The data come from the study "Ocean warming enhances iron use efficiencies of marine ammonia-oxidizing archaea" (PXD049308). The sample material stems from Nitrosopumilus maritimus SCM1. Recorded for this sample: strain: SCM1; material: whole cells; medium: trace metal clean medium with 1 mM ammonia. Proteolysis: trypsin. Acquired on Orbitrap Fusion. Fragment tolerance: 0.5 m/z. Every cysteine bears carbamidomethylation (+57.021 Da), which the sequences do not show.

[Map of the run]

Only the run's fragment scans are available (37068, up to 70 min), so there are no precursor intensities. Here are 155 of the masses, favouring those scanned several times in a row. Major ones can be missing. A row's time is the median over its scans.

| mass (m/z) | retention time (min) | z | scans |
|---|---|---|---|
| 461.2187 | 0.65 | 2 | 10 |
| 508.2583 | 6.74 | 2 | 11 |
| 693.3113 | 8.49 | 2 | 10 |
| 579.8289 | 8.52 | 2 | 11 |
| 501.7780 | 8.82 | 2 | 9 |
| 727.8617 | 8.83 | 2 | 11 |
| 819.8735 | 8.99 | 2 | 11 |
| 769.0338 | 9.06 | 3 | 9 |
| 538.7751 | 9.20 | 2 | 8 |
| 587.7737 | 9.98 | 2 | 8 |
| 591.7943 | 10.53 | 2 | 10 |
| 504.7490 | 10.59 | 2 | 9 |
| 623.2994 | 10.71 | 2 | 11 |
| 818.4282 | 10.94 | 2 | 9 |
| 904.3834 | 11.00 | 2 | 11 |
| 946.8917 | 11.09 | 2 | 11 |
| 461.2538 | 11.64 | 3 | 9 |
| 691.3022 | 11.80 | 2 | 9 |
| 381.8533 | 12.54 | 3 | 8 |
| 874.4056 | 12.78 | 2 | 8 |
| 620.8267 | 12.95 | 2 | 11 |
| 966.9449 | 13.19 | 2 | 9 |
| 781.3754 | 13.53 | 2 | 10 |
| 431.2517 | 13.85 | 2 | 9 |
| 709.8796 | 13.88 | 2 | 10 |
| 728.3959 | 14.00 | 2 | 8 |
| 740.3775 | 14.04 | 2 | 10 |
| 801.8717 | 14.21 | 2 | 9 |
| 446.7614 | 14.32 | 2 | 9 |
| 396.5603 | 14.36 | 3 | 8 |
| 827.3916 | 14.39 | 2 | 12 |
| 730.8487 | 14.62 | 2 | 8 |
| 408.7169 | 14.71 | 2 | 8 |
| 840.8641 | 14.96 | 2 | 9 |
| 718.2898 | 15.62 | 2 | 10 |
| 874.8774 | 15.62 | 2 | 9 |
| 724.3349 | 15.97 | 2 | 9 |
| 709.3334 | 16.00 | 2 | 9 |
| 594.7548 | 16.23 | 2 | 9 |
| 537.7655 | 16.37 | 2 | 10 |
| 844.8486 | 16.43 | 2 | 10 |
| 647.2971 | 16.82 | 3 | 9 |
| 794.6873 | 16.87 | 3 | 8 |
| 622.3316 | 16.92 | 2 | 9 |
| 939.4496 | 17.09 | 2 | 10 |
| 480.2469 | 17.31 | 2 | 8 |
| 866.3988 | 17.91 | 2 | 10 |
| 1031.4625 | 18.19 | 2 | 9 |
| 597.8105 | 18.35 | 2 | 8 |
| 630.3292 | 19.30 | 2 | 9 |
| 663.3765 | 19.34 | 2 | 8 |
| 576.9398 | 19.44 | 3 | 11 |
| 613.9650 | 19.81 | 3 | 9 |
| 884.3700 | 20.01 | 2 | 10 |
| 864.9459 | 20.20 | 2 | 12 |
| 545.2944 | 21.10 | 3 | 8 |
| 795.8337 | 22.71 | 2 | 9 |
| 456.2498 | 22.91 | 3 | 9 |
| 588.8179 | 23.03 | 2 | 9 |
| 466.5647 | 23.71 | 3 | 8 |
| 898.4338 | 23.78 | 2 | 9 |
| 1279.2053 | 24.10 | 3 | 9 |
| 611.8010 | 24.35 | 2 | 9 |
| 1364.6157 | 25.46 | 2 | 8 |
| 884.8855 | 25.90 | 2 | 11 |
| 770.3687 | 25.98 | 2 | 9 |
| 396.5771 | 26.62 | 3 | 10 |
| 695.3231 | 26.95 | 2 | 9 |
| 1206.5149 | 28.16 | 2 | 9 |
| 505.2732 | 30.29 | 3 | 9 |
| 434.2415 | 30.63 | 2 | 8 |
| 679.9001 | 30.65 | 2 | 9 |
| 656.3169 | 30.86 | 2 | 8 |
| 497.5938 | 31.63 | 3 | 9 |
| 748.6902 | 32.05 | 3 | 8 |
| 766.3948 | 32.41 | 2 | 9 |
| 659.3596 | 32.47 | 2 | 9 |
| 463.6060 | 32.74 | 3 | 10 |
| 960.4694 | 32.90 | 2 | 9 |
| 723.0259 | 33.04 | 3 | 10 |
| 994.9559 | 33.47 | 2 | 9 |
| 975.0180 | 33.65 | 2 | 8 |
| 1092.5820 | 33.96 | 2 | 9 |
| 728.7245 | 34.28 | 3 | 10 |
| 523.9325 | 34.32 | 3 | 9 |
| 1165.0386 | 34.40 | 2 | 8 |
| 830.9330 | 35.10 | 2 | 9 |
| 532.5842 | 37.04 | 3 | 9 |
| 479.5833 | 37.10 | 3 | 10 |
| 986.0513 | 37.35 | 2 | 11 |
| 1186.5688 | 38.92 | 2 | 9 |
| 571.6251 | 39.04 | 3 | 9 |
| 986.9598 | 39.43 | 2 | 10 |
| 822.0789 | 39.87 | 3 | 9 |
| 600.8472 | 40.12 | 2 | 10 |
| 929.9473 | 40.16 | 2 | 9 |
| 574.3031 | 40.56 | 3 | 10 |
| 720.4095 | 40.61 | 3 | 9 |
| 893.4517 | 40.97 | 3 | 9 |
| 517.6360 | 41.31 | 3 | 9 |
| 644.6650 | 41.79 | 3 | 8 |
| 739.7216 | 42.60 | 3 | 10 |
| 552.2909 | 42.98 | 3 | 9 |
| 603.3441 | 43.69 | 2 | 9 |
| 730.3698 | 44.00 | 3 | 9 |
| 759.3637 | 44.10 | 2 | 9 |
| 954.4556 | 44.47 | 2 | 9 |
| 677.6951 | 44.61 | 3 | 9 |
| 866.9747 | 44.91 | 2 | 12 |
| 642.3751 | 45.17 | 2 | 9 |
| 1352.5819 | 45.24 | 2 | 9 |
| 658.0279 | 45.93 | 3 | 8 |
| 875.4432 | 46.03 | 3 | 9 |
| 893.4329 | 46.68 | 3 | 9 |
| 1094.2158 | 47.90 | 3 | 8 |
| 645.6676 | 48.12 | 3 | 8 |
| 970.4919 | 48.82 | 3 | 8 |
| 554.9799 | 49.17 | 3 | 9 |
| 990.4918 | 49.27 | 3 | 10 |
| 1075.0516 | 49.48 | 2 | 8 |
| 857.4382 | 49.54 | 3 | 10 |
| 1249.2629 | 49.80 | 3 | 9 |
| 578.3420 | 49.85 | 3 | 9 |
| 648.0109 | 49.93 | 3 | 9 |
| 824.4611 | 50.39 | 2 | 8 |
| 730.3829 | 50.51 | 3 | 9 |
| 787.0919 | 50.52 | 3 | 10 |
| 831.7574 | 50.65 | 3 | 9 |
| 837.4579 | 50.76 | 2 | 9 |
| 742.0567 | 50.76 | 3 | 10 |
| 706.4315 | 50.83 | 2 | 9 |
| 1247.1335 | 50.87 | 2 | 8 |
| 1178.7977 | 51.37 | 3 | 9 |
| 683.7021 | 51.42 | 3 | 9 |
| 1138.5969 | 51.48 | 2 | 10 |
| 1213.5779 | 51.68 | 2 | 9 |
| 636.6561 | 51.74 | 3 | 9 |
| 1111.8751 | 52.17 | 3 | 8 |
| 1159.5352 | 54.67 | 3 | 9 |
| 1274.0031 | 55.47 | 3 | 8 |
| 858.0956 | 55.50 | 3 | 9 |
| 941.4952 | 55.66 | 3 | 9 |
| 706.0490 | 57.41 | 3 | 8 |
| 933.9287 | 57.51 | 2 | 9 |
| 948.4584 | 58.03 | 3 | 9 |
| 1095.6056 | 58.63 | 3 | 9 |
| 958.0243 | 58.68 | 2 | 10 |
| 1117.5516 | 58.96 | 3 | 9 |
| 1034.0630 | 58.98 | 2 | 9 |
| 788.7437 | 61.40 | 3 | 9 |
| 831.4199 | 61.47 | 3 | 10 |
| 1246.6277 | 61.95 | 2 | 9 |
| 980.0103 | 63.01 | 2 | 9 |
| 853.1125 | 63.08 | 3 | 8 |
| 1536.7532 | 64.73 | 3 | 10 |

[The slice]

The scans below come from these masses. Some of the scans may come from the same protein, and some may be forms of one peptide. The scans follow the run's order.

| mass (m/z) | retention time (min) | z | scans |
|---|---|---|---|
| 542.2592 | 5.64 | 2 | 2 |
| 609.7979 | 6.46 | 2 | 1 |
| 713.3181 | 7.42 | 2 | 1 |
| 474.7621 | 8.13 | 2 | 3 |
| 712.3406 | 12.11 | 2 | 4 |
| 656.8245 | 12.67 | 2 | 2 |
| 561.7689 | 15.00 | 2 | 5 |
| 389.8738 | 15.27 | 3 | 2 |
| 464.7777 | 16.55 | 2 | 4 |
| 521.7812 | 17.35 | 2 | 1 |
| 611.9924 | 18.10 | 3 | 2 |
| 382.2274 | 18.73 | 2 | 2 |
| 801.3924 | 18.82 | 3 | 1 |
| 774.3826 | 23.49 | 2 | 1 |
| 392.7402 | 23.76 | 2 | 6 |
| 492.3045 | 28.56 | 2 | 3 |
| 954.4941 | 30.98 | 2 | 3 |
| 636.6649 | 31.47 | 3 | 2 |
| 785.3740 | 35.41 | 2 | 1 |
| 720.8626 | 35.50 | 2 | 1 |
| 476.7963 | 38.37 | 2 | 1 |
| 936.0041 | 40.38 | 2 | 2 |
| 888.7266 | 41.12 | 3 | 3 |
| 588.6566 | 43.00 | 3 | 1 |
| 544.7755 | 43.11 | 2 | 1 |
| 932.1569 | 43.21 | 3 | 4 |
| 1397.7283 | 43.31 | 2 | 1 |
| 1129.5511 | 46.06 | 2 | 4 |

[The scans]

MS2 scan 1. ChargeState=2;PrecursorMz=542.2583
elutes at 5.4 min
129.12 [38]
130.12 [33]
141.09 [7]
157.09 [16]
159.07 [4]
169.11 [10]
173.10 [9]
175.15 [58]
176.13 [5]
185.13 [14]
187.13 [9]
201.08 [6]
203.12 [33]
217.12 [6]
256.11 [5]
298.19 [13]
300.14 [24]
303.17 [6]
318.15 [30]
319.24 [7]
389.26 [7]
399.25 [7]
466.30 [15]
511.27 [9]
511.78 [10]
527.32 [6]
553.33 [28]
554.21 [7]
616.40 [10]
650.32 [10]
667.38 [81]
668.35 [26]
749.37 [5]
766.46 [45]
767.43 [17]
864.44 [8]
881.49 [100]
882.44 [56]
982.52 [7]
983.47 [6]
Call: TTDVNSYQR (99%)
Source protein: Uncharacterized protein (Nmar_0470, A9A180)
Interpreted peaks: y7 (881.49) | y5 (667.38) | y1 or a2 (175.15) | y7 13C (882.44) | y6 (766.46) | b2 (203.12) | b3 (318.15) | y4 (553.33) | y5 13C (668.35) | b3-H2O (300.14) | y6 13C (767.43) | y1-H2O (157.09) | y3 (466.30) | b2-H2O (185.13) | y5-NH3 (650.32) | y7-NH3 (864.44) | a4 (389.26) | y8 (982.52) | y4 13C (554.21) | b4-H2O (399.25) | y2 (303.17) | y6-NH3 (749.37)

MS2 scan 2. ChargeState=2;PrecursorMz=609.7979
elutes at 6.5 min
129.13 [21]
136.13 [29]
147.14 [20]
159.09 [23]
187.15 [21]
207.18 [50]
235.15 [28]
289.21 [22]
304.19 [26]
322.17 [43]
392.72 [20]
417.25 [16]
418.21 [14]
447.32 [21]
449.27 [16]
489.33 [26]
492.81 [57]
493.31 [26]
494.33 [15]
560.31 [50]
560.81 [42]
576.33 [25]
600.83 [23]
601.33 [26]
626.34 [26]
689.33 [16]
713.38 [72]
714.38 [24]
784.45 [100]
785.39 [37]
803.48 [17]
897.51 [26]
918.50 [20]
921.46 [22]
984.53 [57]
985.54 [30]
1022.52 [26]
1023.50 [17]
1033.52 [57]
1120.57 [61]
Call: AYSIASHAENR (99%)
Source protein: Oxidoreductase FAD/NAD(P)-binding domain protein (Nmar_0267, A9A335)
Interpreted peaks: y7 (784.45) | y6 (713.38) | y9++ (492.81) | y9 (984.53) | a2 (207.18) | b3 (322.17) | y7 13C (785.39) | y9 13C (985.54) | immonium Y (136.13) | b2 (235.15) | y4 (489.33) | b3-H2O (304.19) | y5 (626.34) | y8 (897.51) | y6 13C (714.38) | precursor-H2O++ (600.83) | y2 (289.21) | y7++ (392.72) | b4-H2O (417.25) | y8++ (449.27) | y3 (418.21)

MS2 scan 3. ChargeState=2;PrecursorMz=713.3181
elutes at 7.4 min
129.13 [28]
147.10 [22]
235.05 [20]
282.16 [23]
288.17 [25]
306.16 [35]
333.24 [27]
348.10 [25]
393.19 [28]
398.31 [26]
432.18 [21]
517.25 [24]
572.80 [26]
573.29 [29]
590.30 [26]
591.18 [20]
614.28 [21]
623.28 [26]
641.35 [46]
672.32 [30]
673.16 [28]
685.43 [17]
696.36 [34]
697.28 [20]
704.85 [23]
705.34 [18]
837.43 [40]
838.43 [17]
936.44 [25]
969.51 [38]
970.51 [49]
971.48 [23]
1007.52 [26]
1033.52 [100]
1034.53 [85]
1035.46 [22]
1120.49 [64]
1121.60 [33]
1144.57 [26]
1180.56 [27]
Call: TGM(+15.99)SPVEEM(+15.99)VGEK (99%)
Source protein: Oxidoreductase FAD/NAD(P)-binding domain protein (Nmar_0267, A9A335)
Interpreted peaks: y9 (1033.52) | y10 (1120.49) | y7 (837.43) | b3 (306.16) | y10 13C (1121.60) | b4 (393.19) | y1-H2O (129.13) | y3 (333.24) | y8 (936.44) | b3-H2O (288.17) | y9++ (517.25) | y1 (147.10) | y4 (432.18) | y7 13C (838.43)

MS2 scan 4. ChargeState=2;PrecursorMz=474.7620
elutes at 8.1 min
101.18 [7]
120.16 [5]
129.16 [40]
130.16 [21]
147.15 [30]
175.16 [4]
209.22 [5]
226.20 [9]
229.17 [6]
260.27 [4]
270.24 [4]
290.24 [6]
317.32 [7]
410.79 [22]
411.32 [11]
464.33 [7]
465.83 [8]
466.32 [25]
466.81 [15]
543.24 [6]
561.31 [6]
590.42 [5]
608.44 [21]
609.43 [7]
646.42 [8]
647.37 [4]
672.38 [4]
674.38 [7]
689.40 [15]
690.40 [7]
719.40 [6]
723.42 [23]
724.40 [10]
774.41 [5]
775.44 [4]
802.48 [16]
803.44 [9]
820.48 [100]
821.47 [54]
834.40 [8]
Call: KPDGSFGIK (99%)
Source protein: Oxidoreductase FAD/NAD(P)-binding domain protein (Nmar_0267, A9A335)
Interpreted peaks: y8 (820.48) | y8 13C (821.47) | y1-H2O (129.16) | y1 (147.15) | y7 (723.42) | y8++ (410.79) | y6 (608.44) | b8 (802.48) | b7 (689.40) | y7 13C (724.40) | b2 (226.20) | precursor-H2O++ (465.83) | y3 (317.32) | b7 13C (690.40) | y6 13C (609.43) | a1 (101.18) | y4 (464.33) | a8 (774.41) | y6-H2O (590.42) | immonium F (120.16) | b2-NH3 (209.22) | b7-NH3 (672.38) | y2 (260.27)

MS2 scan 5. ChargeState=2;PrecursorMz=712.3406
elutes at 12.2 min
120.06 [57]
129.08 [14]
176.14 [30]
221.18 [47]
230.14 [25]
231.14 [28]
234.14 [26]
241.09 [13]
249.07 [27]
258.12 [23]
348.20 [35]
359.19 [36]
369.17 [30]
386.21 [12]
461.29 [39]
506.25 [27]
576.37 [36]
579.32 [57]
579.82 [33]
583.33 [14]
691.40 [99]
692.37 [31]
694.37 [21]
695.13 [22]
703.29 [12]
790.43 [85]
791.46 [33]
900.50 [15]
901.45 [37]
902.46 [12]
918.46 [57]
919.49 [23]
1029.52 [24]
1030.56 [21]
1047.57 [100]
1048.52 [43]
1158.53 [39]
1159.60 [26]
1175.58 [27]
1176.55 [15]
Call: FTQEQVDDLNSK (99%)
Source protein: Adenosine 5'-phosphosulfate reductase (Nmar_0049, A9A540)
Interpreted peaks: y9 (1047.57) | y6 (691.40) | y7 (790.43) | y8 (918.46) | a2 (221.18) | y9 13C (1048.52) | y10-NH3 (1158.53) | y4 (461.29) | y8-NH3 (901.45) | b3-H2O (359.19) | y5 (576.37) | y3 (348.20) | y7 13C (791.46) | y6 13C (692.37) | b2-H2O (231.14) | b2 (249.07) | b4 (506.25) | y10 (1175.58) | y2 (234.14) | y10-NH3 13C (1159.60) | y9-H2O (1029.52) | y8 13C (919.49) | y10 13C (1176.55) | y8-H2O (900.50) | y1-H2O (129.08) | y8-NH3 13C (902.46) | precursor-H2O++ (703.29)

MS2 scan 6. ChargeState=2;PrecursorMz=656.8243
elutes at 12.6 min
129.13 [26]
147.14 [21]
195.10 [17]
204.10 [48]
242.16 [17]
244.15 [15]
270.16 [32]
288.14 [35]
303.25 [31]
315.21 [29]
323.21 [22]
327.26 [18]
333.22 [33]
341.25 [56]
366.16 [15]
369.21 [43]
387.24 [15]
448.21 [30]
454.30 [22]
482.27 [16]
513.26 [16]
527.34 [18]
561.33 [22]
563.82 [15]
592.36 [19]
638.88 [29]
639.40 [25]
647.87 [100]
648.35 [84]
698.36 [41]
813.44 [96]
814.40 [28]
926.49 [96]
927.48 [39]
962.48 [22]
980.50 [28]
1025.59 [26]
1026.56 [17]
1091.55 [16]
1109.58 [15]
Call: EGTVIDHIDEGK (99%)
Source protein: Aspartate carbamoyltransferase regulatory chain (pyrI, A9A2Q6)
Interpreted peaks: precursor-H2O++ (647.87) | y8 (926.49) | y7 (813.44) | y2 (204.10) | b4-H2O (369.21) | y6 (698.36) | y8 13C (927.48) | b3 (288.14) | y3 (333.22) | b3-H2O (270.16) | y4 (448.21) | y3-H2O (315.21) | b9 (980.50) | y7 13C (814.40) | y9 (1025.59) | y1-H2O (129.13) | b9-H2O (962.48) | y5 (561.33) | y1 (147.14) | y11++ (592.36) | y9 13C (1026.56) | b10-H2O (1091.55) | b5-H2O (482.27) | y9++ (513.26) | y10++ (563.82) | b4 (387.24) | b10 (1109.58)

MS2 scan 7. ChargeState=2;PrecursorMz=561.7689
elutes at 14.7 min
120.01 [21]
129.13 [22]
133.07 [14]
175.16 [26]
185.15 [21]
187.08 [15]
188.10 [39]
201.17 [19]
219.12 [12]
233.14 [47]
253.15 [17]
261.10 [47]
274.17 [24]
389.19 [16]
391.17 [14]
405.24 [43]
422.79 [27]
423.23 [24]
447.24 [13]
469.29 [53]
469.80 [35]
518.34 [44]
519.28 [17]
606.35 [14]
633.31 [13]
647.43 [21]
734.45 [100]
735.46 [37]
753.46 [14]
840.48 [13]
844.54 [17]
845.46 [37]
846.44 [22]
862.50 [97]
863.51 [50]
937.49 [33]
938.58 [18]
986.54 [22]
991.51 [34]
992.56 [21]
Call: MEQSELMVR (99%)
Source protein: Aspartate carbamoyltransferase regulatory chain (pyrI, A9A2Q6)
Interpreted peaks: y6 (734.45) | y7 (862.50) | y7 13C (863.51) | b2 (261.10) | a2 (233.14) | y4 (518.34) | y3 (405.24) | y6 13C (735.46) | y7-NH3 (845.46) | y8 (991.51) | y7-H2O++ (422.79) | y1 (175.16) | y2 (274.17) | y7-NH3 13C (846.44) | y5 (647.43) | y8 13C (992.56) | y4 13C (519.28) | y7-H2O (844.54) | b3 (389.19)

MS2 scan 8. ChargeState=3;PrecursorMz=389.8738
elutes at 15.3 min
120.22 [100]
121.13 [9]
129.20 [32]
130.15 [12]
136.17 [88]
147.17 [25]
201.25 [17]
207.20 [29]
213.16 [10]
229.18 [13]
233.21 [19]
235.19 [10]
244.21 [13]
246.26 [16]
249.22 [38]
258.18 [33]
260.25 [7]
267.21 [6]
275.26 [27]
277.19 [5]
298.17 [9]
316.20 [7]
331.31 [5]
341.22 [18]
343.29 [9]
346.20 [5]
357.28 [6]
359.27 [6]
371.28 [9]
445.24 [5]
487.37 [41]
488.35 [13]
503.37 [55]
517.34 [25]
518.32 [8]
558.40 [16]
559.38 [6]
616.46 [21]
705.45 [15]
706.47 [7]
Call: VESFFAPDKK (99%)
Source protein: Oxidoreductase FAD/NAD(P)-binding domain protein (Nmar_0267, A9A335)
Interpreted peaks: immonium F (120.22) | y4 (487.37) | y1-H2O (129.20) | y2 (275.26) | y1 (147.17) | b6++ (341.22) | a2 (201.25) | y5 (558.40) | y6 (705.45) | b2 (229.18) | y4++ (244.21) | y4 13C (488.35) | b3-H2O (298.17) | y6 13C (706.47) | b3 (316.20) | y5 13C (559.38) | b4-H2O (445.24)

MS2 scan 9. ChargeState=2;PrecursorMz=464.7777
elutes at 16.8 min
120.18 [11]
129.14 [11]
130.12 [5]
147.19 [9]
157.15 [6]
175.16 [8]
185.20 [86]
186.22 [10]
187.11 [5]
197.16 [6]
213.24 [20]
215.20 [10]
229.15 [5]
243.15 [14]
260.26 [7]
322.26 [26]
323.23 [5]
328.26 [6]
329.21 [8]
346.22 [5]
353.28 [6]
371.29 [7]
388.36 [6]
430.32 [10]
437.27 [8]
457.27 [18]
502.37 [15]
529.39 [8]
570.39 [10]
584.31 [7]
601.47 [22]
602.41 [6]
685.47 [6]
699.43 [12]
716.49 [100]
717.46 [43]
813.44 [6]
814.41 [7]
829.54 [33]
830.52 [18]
Call: VLDVNQLK (99%)
Source protein: Aspartate carbamoyltransferase regulatory chain (pyrI, A9A2Q6)
Interpreted peaks: y6 (716.49) | a2 (185.20) | y6 13C (717.46) | y7 (829.54) | y5 (601.47) | b2 (213.24) | y7 13C (830.52) | y4 (502.37) | y6-NH3 (699.43) | y1-H2O (129.14) | y1 (147.19) | y5-NH3 (584.31) | y3-NH3 (371.29) | y2 (260.26) | b3 (328.26) | y5 13C (602.41) | y3 (388.36)

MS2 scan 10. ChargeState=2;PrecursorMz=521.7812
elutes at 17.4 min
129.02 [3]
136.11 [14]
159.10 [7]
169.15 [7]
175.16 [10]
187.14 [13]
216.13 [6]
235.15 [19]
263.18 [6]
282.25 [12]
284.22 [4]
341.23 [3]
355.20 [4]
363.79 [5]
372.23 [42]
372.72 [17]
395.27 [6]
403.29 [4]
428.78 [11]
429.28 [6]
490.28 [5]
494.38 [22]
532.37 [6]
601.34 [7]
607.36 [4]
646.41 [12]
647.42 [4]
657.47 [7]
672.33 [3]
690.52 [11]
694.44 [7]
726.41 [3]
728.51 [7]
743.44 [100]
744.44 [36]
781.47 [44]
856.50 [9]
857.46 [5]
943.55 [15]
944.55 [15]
Call: VSLPNEIDR (99%)
Source protein: Aspartate carbamoyltransferase regulatory chain (pyrI, A9A2Q6)
Interpreted peaks: y6 (743.44) | y6++ (372.23) | y6 13C (744.44) | b5-NH3 (494.38) | y8 (943.55) | b2 (187.14) | y5 (646.41) | b3-H2O (282.25) | y7++ (428.78) | y1 (175.16) | y7 (856.50) | b2-H2O (169.15) | a2 (159.10) | y4 (532.37) | y7 13C (857.46) | y5 13C (647.42) | y3 (403.29) | y6-NH3 (726.41)

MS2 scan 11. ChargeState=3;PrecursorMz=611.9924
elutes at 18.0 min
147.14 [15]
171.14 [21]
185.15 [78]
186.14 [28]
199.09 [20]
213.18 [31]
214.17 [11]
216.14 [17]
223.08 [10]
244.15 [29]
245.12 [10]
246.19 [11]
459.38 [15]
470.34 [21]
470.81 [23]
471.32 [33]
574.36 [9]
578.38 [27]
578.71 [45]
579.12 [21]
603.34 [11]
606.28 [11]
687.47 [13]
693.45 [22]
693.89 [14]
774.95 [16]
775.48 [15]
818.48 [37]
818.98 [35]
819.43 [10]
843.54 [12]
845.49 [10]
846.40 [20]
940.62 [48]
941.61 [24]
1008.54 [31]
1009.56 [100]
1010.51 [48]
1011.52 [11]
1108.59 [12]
Call: TPSYTESKPGVIDVNVK (99%)
Source protein: Uncharacterized protein (Nmar_0470, A9A180)
Interpreted peaks: y9 (940.62) | y15++ (818.48) | y11++ or y16+++ (578.38) | y9 13C (941.61) | y9++ (470.81) | y13++ (693.45) | a2 (171.14) | b2 (199.09) | y14++ (774.95) | y1 (147.14) | y4 (459.38) | y6 (687.47) | y8 (843.54) | precursor-H2O+++ (606.28) | y2 (246.19) | y5 or b11++ (574.36)

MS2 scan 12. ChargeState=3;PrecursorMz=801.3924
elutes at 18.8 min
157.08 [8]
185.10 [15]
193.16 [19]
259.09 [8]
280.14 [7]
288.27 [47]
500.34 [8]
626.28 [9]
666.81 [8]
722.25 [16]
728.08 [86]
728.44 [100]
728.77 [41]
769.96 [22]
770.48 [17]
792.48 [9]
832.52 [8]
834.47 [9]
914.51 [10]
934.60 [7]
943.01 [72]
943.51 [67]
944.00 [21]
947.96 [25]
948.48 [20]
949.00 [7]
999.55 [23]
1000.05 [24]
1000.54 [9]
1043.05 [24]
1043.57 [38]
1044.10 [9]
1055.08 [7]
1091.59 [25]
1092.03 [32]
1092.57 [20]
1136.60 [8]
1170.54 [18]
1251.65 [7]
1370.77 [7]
Call: GYPSIGCEPCTRPIKPGEDIR (90%)
Source protein: Adenosine 5'-phosphosulfate reductase (Nmar_0049, A9A540)
Interpreted peaks: y19+++ (728.44) | y16++ (943.01) | y2 (288.27) | y19++ (1092.03) | y18++ (1043.05) | y17++ (999.55) | y13++ (769.96) | a2 (193.16) | y19-H2O+++ (722.25) | y15++ (914.51) | y14++ (834.47) | y17+++ (666.81) | y1-H2O (157.08) | b5-H2O (500.34)

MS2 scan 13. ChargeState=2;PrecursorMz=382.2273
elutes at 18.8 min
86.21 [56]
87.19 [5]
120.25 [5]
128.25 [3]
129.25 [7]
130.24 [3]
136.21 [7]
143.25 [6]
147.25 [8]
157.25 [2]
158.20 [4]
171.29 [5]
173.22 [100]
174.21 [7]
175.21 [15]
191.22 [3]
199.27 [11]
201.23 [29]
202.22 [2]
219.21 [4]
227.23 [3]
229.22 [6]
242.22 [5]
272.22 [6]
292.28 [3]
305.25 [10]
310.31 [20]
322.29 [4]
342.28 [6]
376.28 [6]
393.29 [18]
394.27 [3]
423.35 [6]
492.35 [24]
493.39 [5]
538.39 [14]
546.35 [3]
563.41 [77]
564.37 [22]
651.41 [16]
Call: SLAVAFR (99%)
Source protein: Imidazoleglycerol-phosphate dehydratase (hisB, A9A5X3)
Interpreted peaks: a2 (173.22) | y5 (563.41) | immonium L/I (86.21) | b2 (201.23) | y4 (492.35) | y5 13C (564.37) | y3 (393.29) | y1 (175.21) | y2-NH3 (305.25) | y3-NH3 (376.28) | b3 (272.22) | immonium F (120.25) | y4 13C (493.39) | y2 (322.29) | y1-NH3 (158.20) | y3 13C (394.27) | y5-NH3 (546.35) | y1-H2O (157.25)

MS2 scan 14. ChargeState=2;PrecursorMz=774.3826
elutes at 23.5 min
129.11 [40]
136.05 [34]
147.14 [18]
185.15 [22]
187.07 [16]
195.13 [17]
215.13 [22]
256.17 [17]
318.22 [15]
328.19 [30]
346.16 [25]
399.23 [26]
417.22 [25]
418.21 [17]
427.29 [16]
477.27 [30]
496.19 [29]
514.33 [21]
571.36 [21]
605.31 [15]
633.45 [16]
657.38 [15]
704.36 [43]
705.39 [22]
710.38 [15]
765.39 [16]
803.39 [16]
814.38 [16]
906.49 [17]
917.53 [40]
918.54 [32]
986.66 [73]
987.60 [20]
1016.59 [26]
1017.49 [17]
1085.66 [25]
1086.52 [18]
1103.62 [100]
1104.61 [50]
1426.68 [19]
Call: ETDVSVNVNIDGTGK (99%)
Source protein: Imidazoleglycerol-phosphate dehydratase (hisB, A9A5X3)
Interpreted peaks: y11 (1103.62) | y11 13C (1104.61) | y7 (704.36) | y1-H2O (129.11) | y9 (917.53) | y5 (477.27) | b3-H2O (328.19) | y10 (1016.59) | y11-H2O (1085.66) | a4 (417.22) | b3 (346.16) | y7 13C (705.39) | b5-H2O (514.33) | y11-H2O 13C (1086.52) | y1 (147.14) | y10 13C (1017.49) | precursor-H2O++ (765.39) | y8 (803.39) | y2-NH3 (187.07) | b4-H2O (427.29) | a3 (318.22)

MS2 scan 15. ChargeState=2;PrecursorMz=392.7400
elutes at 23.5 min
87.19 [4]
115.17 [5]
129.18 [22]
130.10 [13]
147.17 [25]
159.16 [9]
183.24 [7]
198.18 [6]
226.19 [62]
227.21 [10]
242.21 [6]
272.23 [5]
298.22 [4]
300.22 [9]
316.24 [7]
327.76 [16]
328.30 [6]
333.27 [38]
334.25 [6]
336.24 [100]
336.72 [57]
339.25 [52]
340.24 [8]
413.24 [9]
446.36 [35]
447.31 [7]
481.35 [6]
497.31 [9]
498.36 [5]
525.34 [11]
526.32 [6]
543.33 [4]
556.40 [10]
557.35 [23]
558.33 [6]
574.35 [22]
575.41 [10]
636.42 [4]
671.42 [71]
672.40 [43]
Call: no peptide assigned

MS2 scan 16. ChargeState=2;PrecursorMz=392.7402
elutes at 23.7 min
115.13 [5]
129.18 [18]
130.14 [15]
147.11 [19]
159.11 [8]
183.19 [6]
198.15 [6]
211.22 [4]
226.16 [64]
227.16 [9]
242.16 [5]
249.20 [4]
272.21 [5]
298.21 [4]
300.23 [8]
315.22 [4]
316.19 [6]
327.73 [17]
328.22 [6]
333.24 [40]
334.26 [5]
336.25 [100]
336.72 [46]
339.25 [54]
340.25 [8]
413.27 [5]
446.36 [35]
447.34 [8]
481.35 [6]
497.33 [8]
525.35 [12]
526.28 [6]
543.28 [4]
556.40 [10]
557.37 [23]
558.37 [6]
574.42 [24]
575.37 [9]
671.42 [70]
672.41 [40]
Call: no reliable match

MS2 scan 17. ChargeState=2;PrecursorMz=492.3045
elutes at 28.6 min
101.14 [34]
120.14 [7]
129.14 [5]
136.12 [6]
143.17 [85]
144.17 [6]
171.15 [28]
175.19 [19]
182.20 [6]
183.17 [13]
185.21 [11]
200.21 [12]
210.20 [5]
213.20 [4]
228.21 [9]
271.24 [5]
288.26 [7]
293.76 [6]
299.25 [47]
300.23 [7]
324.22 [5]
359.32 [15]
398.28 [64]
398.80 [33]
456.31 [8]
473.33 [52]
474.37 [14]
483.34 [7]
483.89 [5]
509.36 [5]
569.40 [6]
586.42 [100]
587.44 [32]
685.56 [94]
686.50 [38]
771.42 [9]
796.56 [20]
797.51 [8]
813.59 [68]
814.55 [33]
Call: GIQVLNALR (99%)
Source protein: Aspartate carbamoyltransferase regulatory chain (pyrI, A9A2Q6)
Interpreted peaks: y5 (586.42) | y6 (685.56) | a2 (143.17) | y7 (813.59) | b4 (398.28) | y4 (473.33) | b3 (299.25) | y6 13C (686.50) | y7 13C (814.55) | y5 13C (587.44) | b2 (171.15) | y7-NH3 (796.56) | y1 (175.19) | y3 (359.32) | y4 13C (474.37) | y7-NH3 13C (797.51) | y4-NH3 (456.31) | y2 (288.26) | y5++ (293.76) | y5-NH3 (569.40)

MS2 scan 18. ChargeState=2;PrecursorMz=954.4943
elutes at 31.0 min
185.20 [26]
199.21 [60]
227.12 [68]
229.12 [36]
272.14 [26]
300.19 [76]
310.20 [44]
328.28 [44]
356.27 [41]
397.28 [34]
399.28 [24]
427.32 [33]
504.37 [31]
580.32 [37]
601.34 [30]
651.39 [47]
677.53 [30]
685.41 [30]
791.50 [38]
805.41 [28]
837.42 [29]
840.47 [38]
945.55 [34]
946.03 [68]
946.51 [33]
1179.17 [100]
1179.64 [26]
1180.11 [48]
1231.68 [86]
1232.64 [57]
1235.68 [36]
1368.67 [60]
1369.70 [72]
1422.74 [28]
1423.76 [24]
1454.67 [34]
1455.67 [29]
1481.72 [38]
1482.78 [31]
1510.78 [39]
Call: EVVVLHGASYVDELSYK (99%)
Source protein: Oxidoreductase FAD/NAD(P)-binding domain protein (Nmar_0267, A9A335)
Interpreted peaks: y11 (1231.68) | a3 (300.19) | y12 (1368.67) | y11 13C (1232.64) | b3 (328.28) | y2 (310.20) | y15++ (840.47) | y13 (1481.72) | b2 (229.12) | y3 (397.28) | precursor-H2O++ (945.55) | b4 (427.32) | y13 13C (1482.78) | b6 (677.53) | b8 (805.41) | a4 (399.28)

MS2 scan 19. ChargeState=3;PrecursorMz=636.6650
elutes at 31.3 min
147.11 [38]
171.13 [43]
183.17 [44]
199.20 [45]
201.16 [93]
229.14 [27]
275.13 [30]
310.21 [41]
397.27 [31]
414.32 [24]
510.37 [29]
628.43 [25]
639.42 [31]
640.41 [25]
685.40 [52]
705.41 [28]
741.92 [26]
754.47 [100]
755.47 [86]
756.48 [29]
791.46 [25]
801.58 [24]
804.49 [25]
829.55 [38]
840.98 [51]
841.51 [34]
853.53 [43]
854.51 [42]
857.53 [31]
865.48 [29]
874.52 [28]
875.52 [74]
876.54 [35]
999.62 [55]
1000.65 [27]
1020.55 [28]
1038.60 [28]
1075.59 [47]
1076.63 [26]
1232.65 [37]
The same neutral mass as scan 18, at another charge and at about the same time. The peaks in common include scan 18's b2, y2 and y3.
Call: EVVVLHGASYVDELSYK (99%)
Source protein: Oxidoreductase FAD/NAD(P)-binding domain protein (Nmar_0267, A9A335)
Interpreted peaks: y6 (754.47) | a2 (201.16) | y3++ (199.20) | y7 (853.53) | y2 (310.21) | y1 (147.11) | y3 (397.27) | y5 (639.42) | y4 (510.37) | b9-H2O (874.52) | b2 (229.14)

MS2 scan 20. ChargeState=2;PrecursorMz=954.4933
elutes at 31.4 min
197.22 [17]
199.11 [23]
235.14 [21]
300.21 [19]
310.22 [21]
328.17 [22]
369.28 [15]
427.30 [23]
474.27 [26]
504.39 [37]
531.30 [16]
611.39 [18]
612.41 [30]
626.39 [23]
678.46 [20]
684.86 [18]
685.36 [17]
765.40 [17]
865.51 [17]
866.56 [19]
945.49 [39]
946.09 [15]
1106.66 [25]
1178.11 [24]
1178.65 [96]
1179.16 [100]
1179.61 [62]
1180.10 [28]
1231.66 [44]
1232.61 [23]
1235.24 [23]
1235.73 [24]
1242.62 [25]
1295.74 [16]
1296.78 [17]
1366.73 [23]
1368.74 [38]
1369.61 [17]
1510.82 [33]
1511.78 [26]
Same precursor as scan 18 and at about the same time. Recurring here: that scan's b3, b4, y11 and y12.
Call: EVVVLHGASYVDELSYK (90%)
Source protein: Oxidoreductase FAD/NAD(P)-binding domain protein (Nmar_0267, A9A335)
Interpreted peaks: y11 (1231.66) | precursor-H2O++ (945.49) | y12 (1368.74) | b4 (427.30) | y11 13C (1232.61) | b3 (328.17) | y2 or b3-H2O (310.22) | a3 (300.21) | y12++ (684.86) | y12 13C (1369.61)

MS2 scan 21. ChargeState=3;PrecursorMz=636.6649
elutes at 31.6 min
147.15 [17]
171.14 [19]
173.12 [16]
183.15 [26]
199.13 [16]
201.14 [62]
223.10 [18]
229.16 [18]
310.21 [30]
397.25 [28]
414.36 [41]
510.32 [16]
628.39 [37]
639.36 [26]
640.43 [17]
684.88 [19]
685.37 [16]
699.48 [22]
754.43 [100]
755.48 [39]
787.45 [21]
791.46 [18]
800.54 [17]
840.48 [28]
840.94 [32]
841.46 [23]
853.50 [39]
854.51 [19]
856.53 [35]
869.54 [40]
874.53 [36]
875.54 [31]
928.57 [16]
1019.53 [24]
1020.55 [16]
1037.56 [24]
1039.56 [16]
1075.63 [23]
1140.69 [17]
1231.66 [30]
The same precursor as scan 19 and at about the same time. Shared peaks include that scan's y1, y2, y3, y3++, y4, y5, y6 and y7.
Call: EVVVLHGASYVDELSYK (99%)
Source protein: Oxidoreductase FAD/NAD(P)-binding domain protein (Nmar_0267, A9A335)
Interpreted peaks: y6 (754.43) | a2 (201.14) | y7 (853.50) | y6 13C (755.48) | b9-H2O (874.53) | y2 (310.21) | y11 (1231.66) | y15++ (840.48) | y3 (397.25) | y5 (639.36) | b10-H2O (1037.56) | b8-H2O (787.45) | y12++ (684.88) | y7 13C (854.51) | b2 (229.16) | y1 (147.15) | y4 (510.32) | y3++ (199.13)

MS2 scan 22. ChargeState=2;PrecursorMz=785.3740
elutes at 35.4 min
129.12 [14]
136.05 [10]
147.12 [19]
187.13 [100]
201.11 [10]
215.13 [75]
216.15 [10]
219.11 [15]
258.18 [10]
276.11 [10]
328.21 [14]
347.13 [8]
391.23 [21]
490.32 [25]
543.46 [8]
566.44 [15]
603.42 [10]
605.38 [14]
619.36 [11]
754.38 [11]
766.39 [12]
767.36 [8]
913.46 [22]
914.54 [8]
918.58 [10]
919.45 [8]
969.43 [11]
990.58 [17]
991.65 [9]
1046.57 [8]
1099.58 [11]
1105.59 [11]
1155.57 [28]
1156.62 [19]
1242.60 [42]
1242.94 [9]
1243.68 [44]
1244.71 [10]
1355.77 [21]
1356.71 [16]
Call: AGRWWWEQGEHK (80%); or AGRWWWEQGHEK (5%)
Source protein: Adenosine 5'-phosphosulfate reductase (Nmar_0049, A9A540), if the peptide is right
Interpreted peaks, assuming the first: y7 (913.46) | y1 (147.12) | b2 (129.12) | y8 (1099.58) | y7 13C (914.54)

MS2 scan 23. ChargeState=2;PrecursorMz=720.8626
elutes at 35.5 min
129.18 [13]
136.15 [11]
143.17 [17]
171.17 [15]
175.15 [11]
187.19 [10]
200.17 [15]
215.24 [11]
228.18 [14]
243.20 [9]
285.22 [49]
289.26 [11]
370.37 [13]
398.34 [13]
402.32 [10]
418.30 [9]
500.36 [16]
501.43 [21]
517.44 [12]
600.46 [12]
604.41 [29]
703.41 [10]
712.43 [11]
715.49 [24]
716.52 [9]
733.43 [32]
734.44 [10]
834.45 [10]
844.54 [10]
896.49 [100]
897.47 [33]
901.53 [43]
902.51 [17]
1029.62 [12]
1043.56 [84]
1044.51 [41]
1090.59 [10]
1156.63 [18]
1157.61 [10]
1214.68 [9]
Call: GLNLFYESVENR (99%)
Source protein: Adenosine 5'-phosphosulfate reductase (Nmar_0049, A9A540)
Interpreted peaks: y7 (896.49) | y8 (1043.56) | b3 (285.22) | y8 13C (1044.51) | y7 13C (897.47) | y6 (733.43) | y5 (604.41) | y6-H2O (715.49) | y9 (1156.63) | a2 (143.17) | y4-NH3 (500.36) | b2 (171.17) | a4 (370.37) | b4 (398.34) | y4 (517.44) | y1 (175.15) | y2 (289.26) | immonium Y (136.15) | y6 13C (734.44) | y9 13C (1157.61) | y3 (418.30) | y6-H2O 13C (716.52)

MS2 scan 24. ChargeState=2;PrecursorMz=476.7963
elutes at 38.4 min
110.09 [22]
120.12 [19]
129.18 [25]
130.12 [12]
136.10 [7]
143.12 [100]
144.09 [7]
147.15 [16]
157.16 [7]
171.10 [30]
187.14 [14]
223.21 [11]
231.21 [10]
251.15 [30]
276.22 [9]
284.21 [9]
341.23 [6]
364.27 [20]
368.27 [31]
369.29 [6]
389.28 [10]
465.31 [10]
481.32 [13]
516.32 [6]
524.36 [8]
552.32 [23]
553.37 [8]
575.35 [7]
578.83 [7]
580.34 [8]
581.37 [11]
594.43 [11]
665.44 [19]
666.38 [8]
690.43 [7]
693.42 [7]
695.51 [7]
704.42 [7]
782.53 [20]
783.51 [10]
Call: GLSTIIHIV (99%)
Source protein: Uncharacterized protein (Nmar_0470, A9A180)
Interpreted peaks: a2 (143.12) | y3 (368.27) | b2 (171.10) | immonium H (110.09) | y7 (782.53) | y4 (481.32) | y5 (594.43) | y2 (231.21) | y7 13C (783.51) | y6 (695.51) | b7-H2O (704.42) | b4-H2O (341.23) | y3 13C (369.29)

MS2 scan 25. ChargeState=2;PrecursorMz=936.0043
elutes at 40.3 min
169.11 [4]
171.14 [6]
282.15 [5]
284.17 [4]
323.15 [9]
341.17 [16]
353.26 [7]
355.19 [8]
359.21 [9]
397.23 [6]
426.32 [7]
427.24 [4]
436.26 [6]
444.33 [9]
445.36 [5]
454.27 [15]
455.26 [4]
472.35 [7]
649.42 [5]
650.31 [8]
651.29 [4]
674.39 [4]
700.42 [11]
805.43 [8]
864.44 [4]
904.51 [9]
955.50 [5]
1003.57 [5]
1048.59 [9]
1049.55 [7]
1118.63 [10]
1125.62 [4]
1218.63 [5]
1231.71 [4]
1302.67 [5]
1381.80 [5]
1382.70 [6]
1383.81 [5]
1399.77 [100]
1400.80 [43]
Call: VATSIPAIDVVMNDGIQK (99%)
Source protein: Uncharacterized protein (Nmar_0470, A9A180)
Interpreted peaks: y13 (1399.77) | y13 13C (1400.80) | b4-H2O (341.17) | b5-H2O (454.27) | y13++ (700.42) | y10 (1118.63) | y8 (904.51) | b4 (359.21) | b11-H2O (1048.59) | a5 (444.33) | y7 (805.43) | b11-H2O 13C (1049.55) | b5 (472.35) | b2 (171.14) | y13-NH3 (1382.70) | y12 (1302.67) | y9 (1003.57) | y13-NH3 13C (1383.81) | y13-H2O (1381.80) | y4 (445.36) | y6 (674.39) | y11 (1231.71)

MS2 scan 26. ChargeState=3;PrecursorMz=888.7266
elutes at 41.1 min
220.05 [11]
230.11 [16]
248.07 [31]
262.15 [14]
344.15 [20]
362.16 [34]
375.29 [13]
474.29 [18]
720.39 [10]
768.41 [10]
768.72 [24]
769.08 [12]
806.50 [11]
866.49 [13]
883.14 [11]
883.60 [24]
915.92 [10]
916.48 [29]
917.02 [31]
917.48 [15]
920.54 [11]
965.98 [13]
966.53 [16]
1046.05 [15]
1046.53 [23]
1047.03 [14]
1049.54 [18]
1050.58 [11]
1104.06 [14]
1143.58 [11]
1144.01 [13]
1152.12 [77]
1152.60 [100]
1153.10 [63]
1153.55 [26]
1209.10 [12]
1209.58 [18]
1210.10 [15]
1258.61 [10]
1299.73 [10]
Call: CSNPDCVTNSTEHIESIMDVIDK (99%)
Source protein: Aspartate carbamoyltransferase regulatory chain (pyrI, A9A2Q6)
Interpreted peaks: y20++ (1152.12) | b3 (362.16) | b2 (248.07) | b16++ or y16++ (916.48) | y20+++ (768.72) | b3-H2O (344.15) | y4 (474.29) | y9 (1049.54) | b2-H2O (230.11) | y18++ (1046.05) | y2 (262.15) | y17++ (965.98) | y3 (375.29) | y21++ (1209.10) | a2 (220.05) | y8 (920.54) | y21+++ (806.50) | y9 13C (1050.58) | y11 (1299.73) | y6 (720.39)

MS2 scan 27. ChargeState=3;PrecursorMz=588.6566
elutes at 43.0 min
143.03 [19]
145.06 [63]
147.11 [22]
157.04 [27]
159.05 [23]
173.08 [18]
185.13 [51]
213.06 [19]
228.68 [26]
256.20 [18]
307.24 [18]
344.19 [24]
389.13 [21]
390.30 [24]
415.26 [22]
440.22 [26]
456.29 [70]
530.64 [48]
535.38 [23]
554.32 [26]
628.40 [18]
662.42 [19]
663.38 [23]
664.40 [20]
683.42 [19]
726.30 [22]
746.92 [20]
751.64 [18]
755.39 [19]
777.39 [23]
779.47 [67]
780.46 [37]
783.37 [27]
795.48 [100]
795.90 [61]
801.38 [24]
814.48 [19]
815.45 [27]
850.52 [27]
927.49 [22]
Call: VICVGGGTGIAPFVAFAK (90%)
Source protein: Oxidoreductase FAD/NAD(P)-binding domain protein (Nmar_0267, A9A335)
Interpreted peaks: y7 (779.47) | a2 (185.13) | y7 13C (780.46) | b9-H2O (783.37) | y8 (850.52) | y7++ (390.30) | b9 (801.38) | y5 (535.38) | y1 (147.11) | b8-H2O (726.30) | b2 (213.06)

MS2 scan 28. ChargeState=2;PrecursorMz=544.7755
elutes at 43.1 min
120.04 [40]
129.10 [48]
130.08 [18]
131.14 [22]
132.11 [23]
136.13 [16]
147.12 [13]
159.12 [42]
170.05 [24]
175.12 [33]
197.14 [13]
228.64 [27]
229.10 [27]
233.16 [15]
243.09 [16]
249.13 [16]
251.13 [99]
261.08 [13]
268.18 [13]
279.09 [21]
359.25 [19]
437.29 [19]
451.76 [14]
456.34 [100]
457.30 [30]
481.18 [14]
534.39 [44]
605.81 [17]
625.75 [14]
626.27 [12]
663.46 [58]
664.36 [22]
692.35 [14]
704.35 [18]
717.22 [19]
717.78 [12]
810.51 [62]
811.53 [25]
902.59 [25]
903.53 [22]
Call: DYFEFVIR (99%)
Source protein: Oxidoreductase FAD/NAD(P)-binding domain protein (Nmar_0267, A9A335)
Interpreted peaks: a2 (251.13) | y6 (810.51) | y5 (663.46) | y4 (534.39) | immonium F (120.04) | y1 (175.12) | y6 13C (811.53) | y5 13C (664.36) | b2 (279.09) | immonium Y (136.13) | b2-H2O (261.08)

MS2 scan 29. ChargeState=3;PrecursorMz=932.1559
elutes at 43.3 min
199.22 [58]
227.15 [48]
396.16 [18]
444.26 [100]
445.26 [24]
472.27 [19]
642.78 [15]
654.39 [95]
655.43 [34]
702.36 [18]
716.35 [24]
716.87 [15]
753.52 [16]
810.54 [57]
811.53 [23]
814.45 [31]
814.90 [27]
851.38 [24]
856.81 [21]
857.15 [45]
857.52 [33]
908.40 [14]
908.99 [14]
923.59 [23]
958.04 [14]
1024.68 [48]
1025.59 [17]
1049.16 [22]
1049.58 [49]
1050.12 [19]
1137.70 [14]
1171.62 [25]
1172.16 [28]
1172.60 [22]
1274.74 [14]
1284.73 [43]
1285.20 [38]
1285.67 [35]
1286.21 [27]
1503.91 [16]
Call: LLPEGGMPEYHTGQFLTIGVPIPAEK (90%)
Source protein: Oxidoreductase FAD/NAD(P)-binding domain protein (Nmar_0267, A9A335)
Interpreted peaks: y4 (444.26) | y6 (654.39) | a2 (199.22) | y8 (810.54) | b2 (227.15) | y10 (1024.68) | y24+++ (857.15) | y12 or y24++ (1284.73) | y6 13C (655.43) | y22++ (1171.62) | y4 13C (445.26) | y8 13C (811.53) | y9 (923.59) | y19++ (1049.16) | y10 13C (1025.59) | y7 (753.52) | y12++ (642.78) | y11 (1137.70)

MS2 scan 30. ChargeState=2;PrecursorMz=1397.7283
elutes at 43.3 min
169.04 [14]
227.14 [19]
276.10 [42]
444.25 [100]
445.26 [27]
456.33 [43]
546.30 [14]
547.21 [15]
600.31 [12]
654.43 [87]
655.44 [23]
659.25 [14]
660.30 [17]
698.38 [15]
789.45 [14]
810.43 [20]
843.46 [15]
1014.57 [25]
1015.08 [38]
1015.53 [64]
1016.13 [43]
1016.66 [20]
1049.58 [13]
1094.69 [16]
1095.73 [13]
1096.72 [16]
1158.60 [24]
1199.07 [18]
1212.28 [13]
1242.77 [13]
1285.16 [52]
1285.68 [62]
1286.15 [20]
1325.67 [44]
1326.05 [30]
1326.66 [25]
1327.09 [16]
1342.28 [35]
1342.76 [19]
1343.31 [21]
Same neutral mass as scan 29, at another charge and at about the same time. The peaks in common include that scan's b2, y4, y6 and y8.
Call: LLPEGGMPEYHTGQFLTIGVPIPAEK (90%)
Source protein: Oxidoreductase FAD/NAD(P)-binding domain protein (Nmar_0267, A9A335)
Interpreted peaks: y4 (444.25) | y6 (654.43) | b12 (1325.67) | y2 (276.10) | y4 13C (445.26) | y6 13C (655.44) | y8 (810.43) | b2 (227.14) | b7 (698.38)

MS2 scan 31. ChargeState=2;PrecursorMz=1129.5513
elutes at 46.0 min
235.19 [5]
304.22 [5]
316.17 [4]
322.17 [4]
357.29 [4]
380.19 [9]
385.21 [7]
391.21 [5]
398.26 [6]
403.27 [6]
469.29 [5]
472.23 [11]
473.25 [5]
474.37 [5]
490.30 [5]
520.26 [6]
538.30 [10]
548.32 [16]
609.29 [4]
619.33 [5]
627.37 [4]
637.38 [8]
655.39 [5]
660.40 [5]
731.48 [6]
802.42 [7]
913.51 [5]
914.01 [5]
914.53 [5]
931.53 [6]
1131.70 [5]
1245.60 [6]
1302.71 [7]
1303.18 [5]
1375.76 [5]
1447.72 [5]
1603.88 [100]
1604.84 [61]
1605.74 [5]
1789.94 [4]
Call: FSYASVPMDESLAEASVDLVK (99%)
Source protein: Imidazoleglycerol-phosphate dehydratase (hisB, A9A5X3)
Interpreted peaks: y15 (1603.88) | y15 13C (1604.84) | b5-H2O (538.30) | b3-H2O (380.19) | b6-H2O (637.38) | y15++ (802.42) | b3 (398.26) | y9 (931.53) | y7 (731.48) | b6 (655.39) | b4 (469.29) | y13 (1375.76) | y4 (474.37) | y6 (660.40) | y11 (1131.70) | b2 (235.19) | y9-H2O (913.51) | y17 (1789.94) | a6 (627.37)

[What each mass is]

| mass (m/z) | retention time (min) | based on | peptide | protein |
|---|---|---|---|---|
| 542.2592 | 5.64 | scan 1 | TTDVNSYQR | Uncharacterized protein (A9A180) |
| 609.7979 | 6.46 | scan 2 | AYSIASHAENR | Oxidoreductase FAD/NAD(P)-binding domain protein (A9A335) |
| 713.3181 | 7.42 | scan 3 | TGM(+15.99)SPVEEM(+15.99)VGEK | Oxidoreductase FAD/NAD(P)-binding domain protein (A9A335) |
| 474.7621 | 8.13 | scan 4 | KPDGSFGIK | Oxidoreductase FAD/NAD(P)-binding domain protein (A9A335) |
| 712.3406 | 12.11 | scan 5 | FTQEQVDDLNSK | Adenosine 5'-phosphosulfate reductase (A9A540) |
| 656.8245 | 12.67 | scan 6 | EGTVIDHIDEGK | pyrI |
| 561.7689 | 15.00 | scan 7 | MEQSELMVR | pyrI |
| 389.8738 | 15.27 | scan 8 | VESFFAPDKK | Oxidoreductase FAD/NAD(P)-binding domain protein (A9A335) |
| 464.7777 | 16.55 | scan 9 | VLDVNQLK | pyrI |
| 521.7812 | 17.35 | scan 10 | VSLPNEIDR | pyrI |
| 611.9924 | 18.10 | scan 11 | TPSYTESKPGVIDVNVK | Uncharacterized protein (A9A180) |
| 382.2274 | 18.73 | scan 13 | SLAVAFR | hisB |
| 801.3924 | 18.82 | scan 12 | GYPSIGCEPCTRPIKPGEDIR | Adenosine 5'-phosphosulfate reductase (A9A540) |
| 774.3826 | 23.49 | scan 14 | ETDVSVNVNIDGTGK | hisB |
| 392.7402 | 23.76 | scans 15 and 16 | unassigned | - |
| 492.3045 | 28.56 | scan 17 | GIQVLNALR | pyrI |
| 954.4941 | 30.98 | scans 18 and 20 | EVVVLHGASYVDELSYK | Oxidoreductase FAD/NAD(P)-binding domain protein (A9A335) |
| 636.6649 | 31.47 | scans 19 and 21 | EVVVLHGASYVDELSYK | Oxidoreductase FAD/NAD(P)-binding domain protein (A9A335) |
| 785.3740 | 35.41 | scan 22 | AGRWWWEQGEHK (uncertain) | Adenosine 5'-phosphosulfate reductase (A9A540), if the peptide is right |
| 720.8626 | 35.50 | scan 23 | GLNLFYESVENR | Adenosine 5'-phosphosulfate reductase (A9A540) |
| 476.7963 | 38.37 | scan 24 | GLSTIIHIV | Uncharacterized protein (A9A180) |
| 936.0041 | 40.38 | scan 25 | VATSIPAIDVVMNDGIQK | Uncharacterized protein (A9A180) |
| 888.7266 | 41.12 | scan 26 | CSNPDCVTNSTEHIESIMDVIDK | pyrI |
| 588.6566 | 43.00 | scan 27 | VICVGGGTGIAPFVAFAK | Oxidoreductase FAD/NAD(P)-binding domain protein (A9A335) |
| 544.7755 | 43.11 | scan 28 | DYFEFVIR | Oxidoreductase FAD/NAD(P)-binding domain protein (A9A335) |
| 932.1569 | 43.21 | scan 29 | LLPEGGMPEYHTGQFLTIGVPIPAEK | Oxidoreductase FAD/NAD(P)-binding domain protein (A9A335) |
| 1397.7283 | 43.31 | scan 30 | LLPEGGMPEYHTGQFLTIGVPIPAEK | Oxidoreductase FAD/NAD(P)-binding domain protein (A9A335) |
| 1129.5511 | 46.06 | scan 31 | FSYASVPMDESLAEASVDLVK | hisB |

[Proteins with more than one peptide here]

- Scans 1, 11, 24 and 25: 4 peptides of Uncharacterized protein (Nmar_0470, A9A180). These scans cover residues 18-26, 74-91, 110-126 and 205-213 of its 213 residues.
- Scans 2, 3, 4, 8, 18, 19, 20, 21, 27, 28, 29 and 30: 8 peptides of Oxidoreductase FAD/NAD(P)-binding domain protein (Nmar_0267, A9A335). These scans cover residues 24-49, 55-73, 122-139, 149-165, 209-231 and 267-275 of its 280 residues.
- Scans 5, 12 and 23: 3 peptides of Adenosine 5'-phosphosulfate reductase (Nmar_0049, A9A540). These scans cover residues 4-15, 105-116 and 197-217 of its 241 residues. Scan 22 may belong here too.
- Scans 6, 7, 9, 10, 17 and 26: 6 peptides of Aspartate carbamoyltransferase regulatory chain (pyrI, A9A2Q6). These scans cover residues 1-9, 13-33, 97-105, 109-131 and 144-151 of its 153 residues.
- Scans 13, 14 and 31: 3 peptides of Imidazoleglycerol-phosphate dehydratase (hisB, A9A5X3). These scans cover residues 14-28, 92-112 and 170-176 of its 195 residues.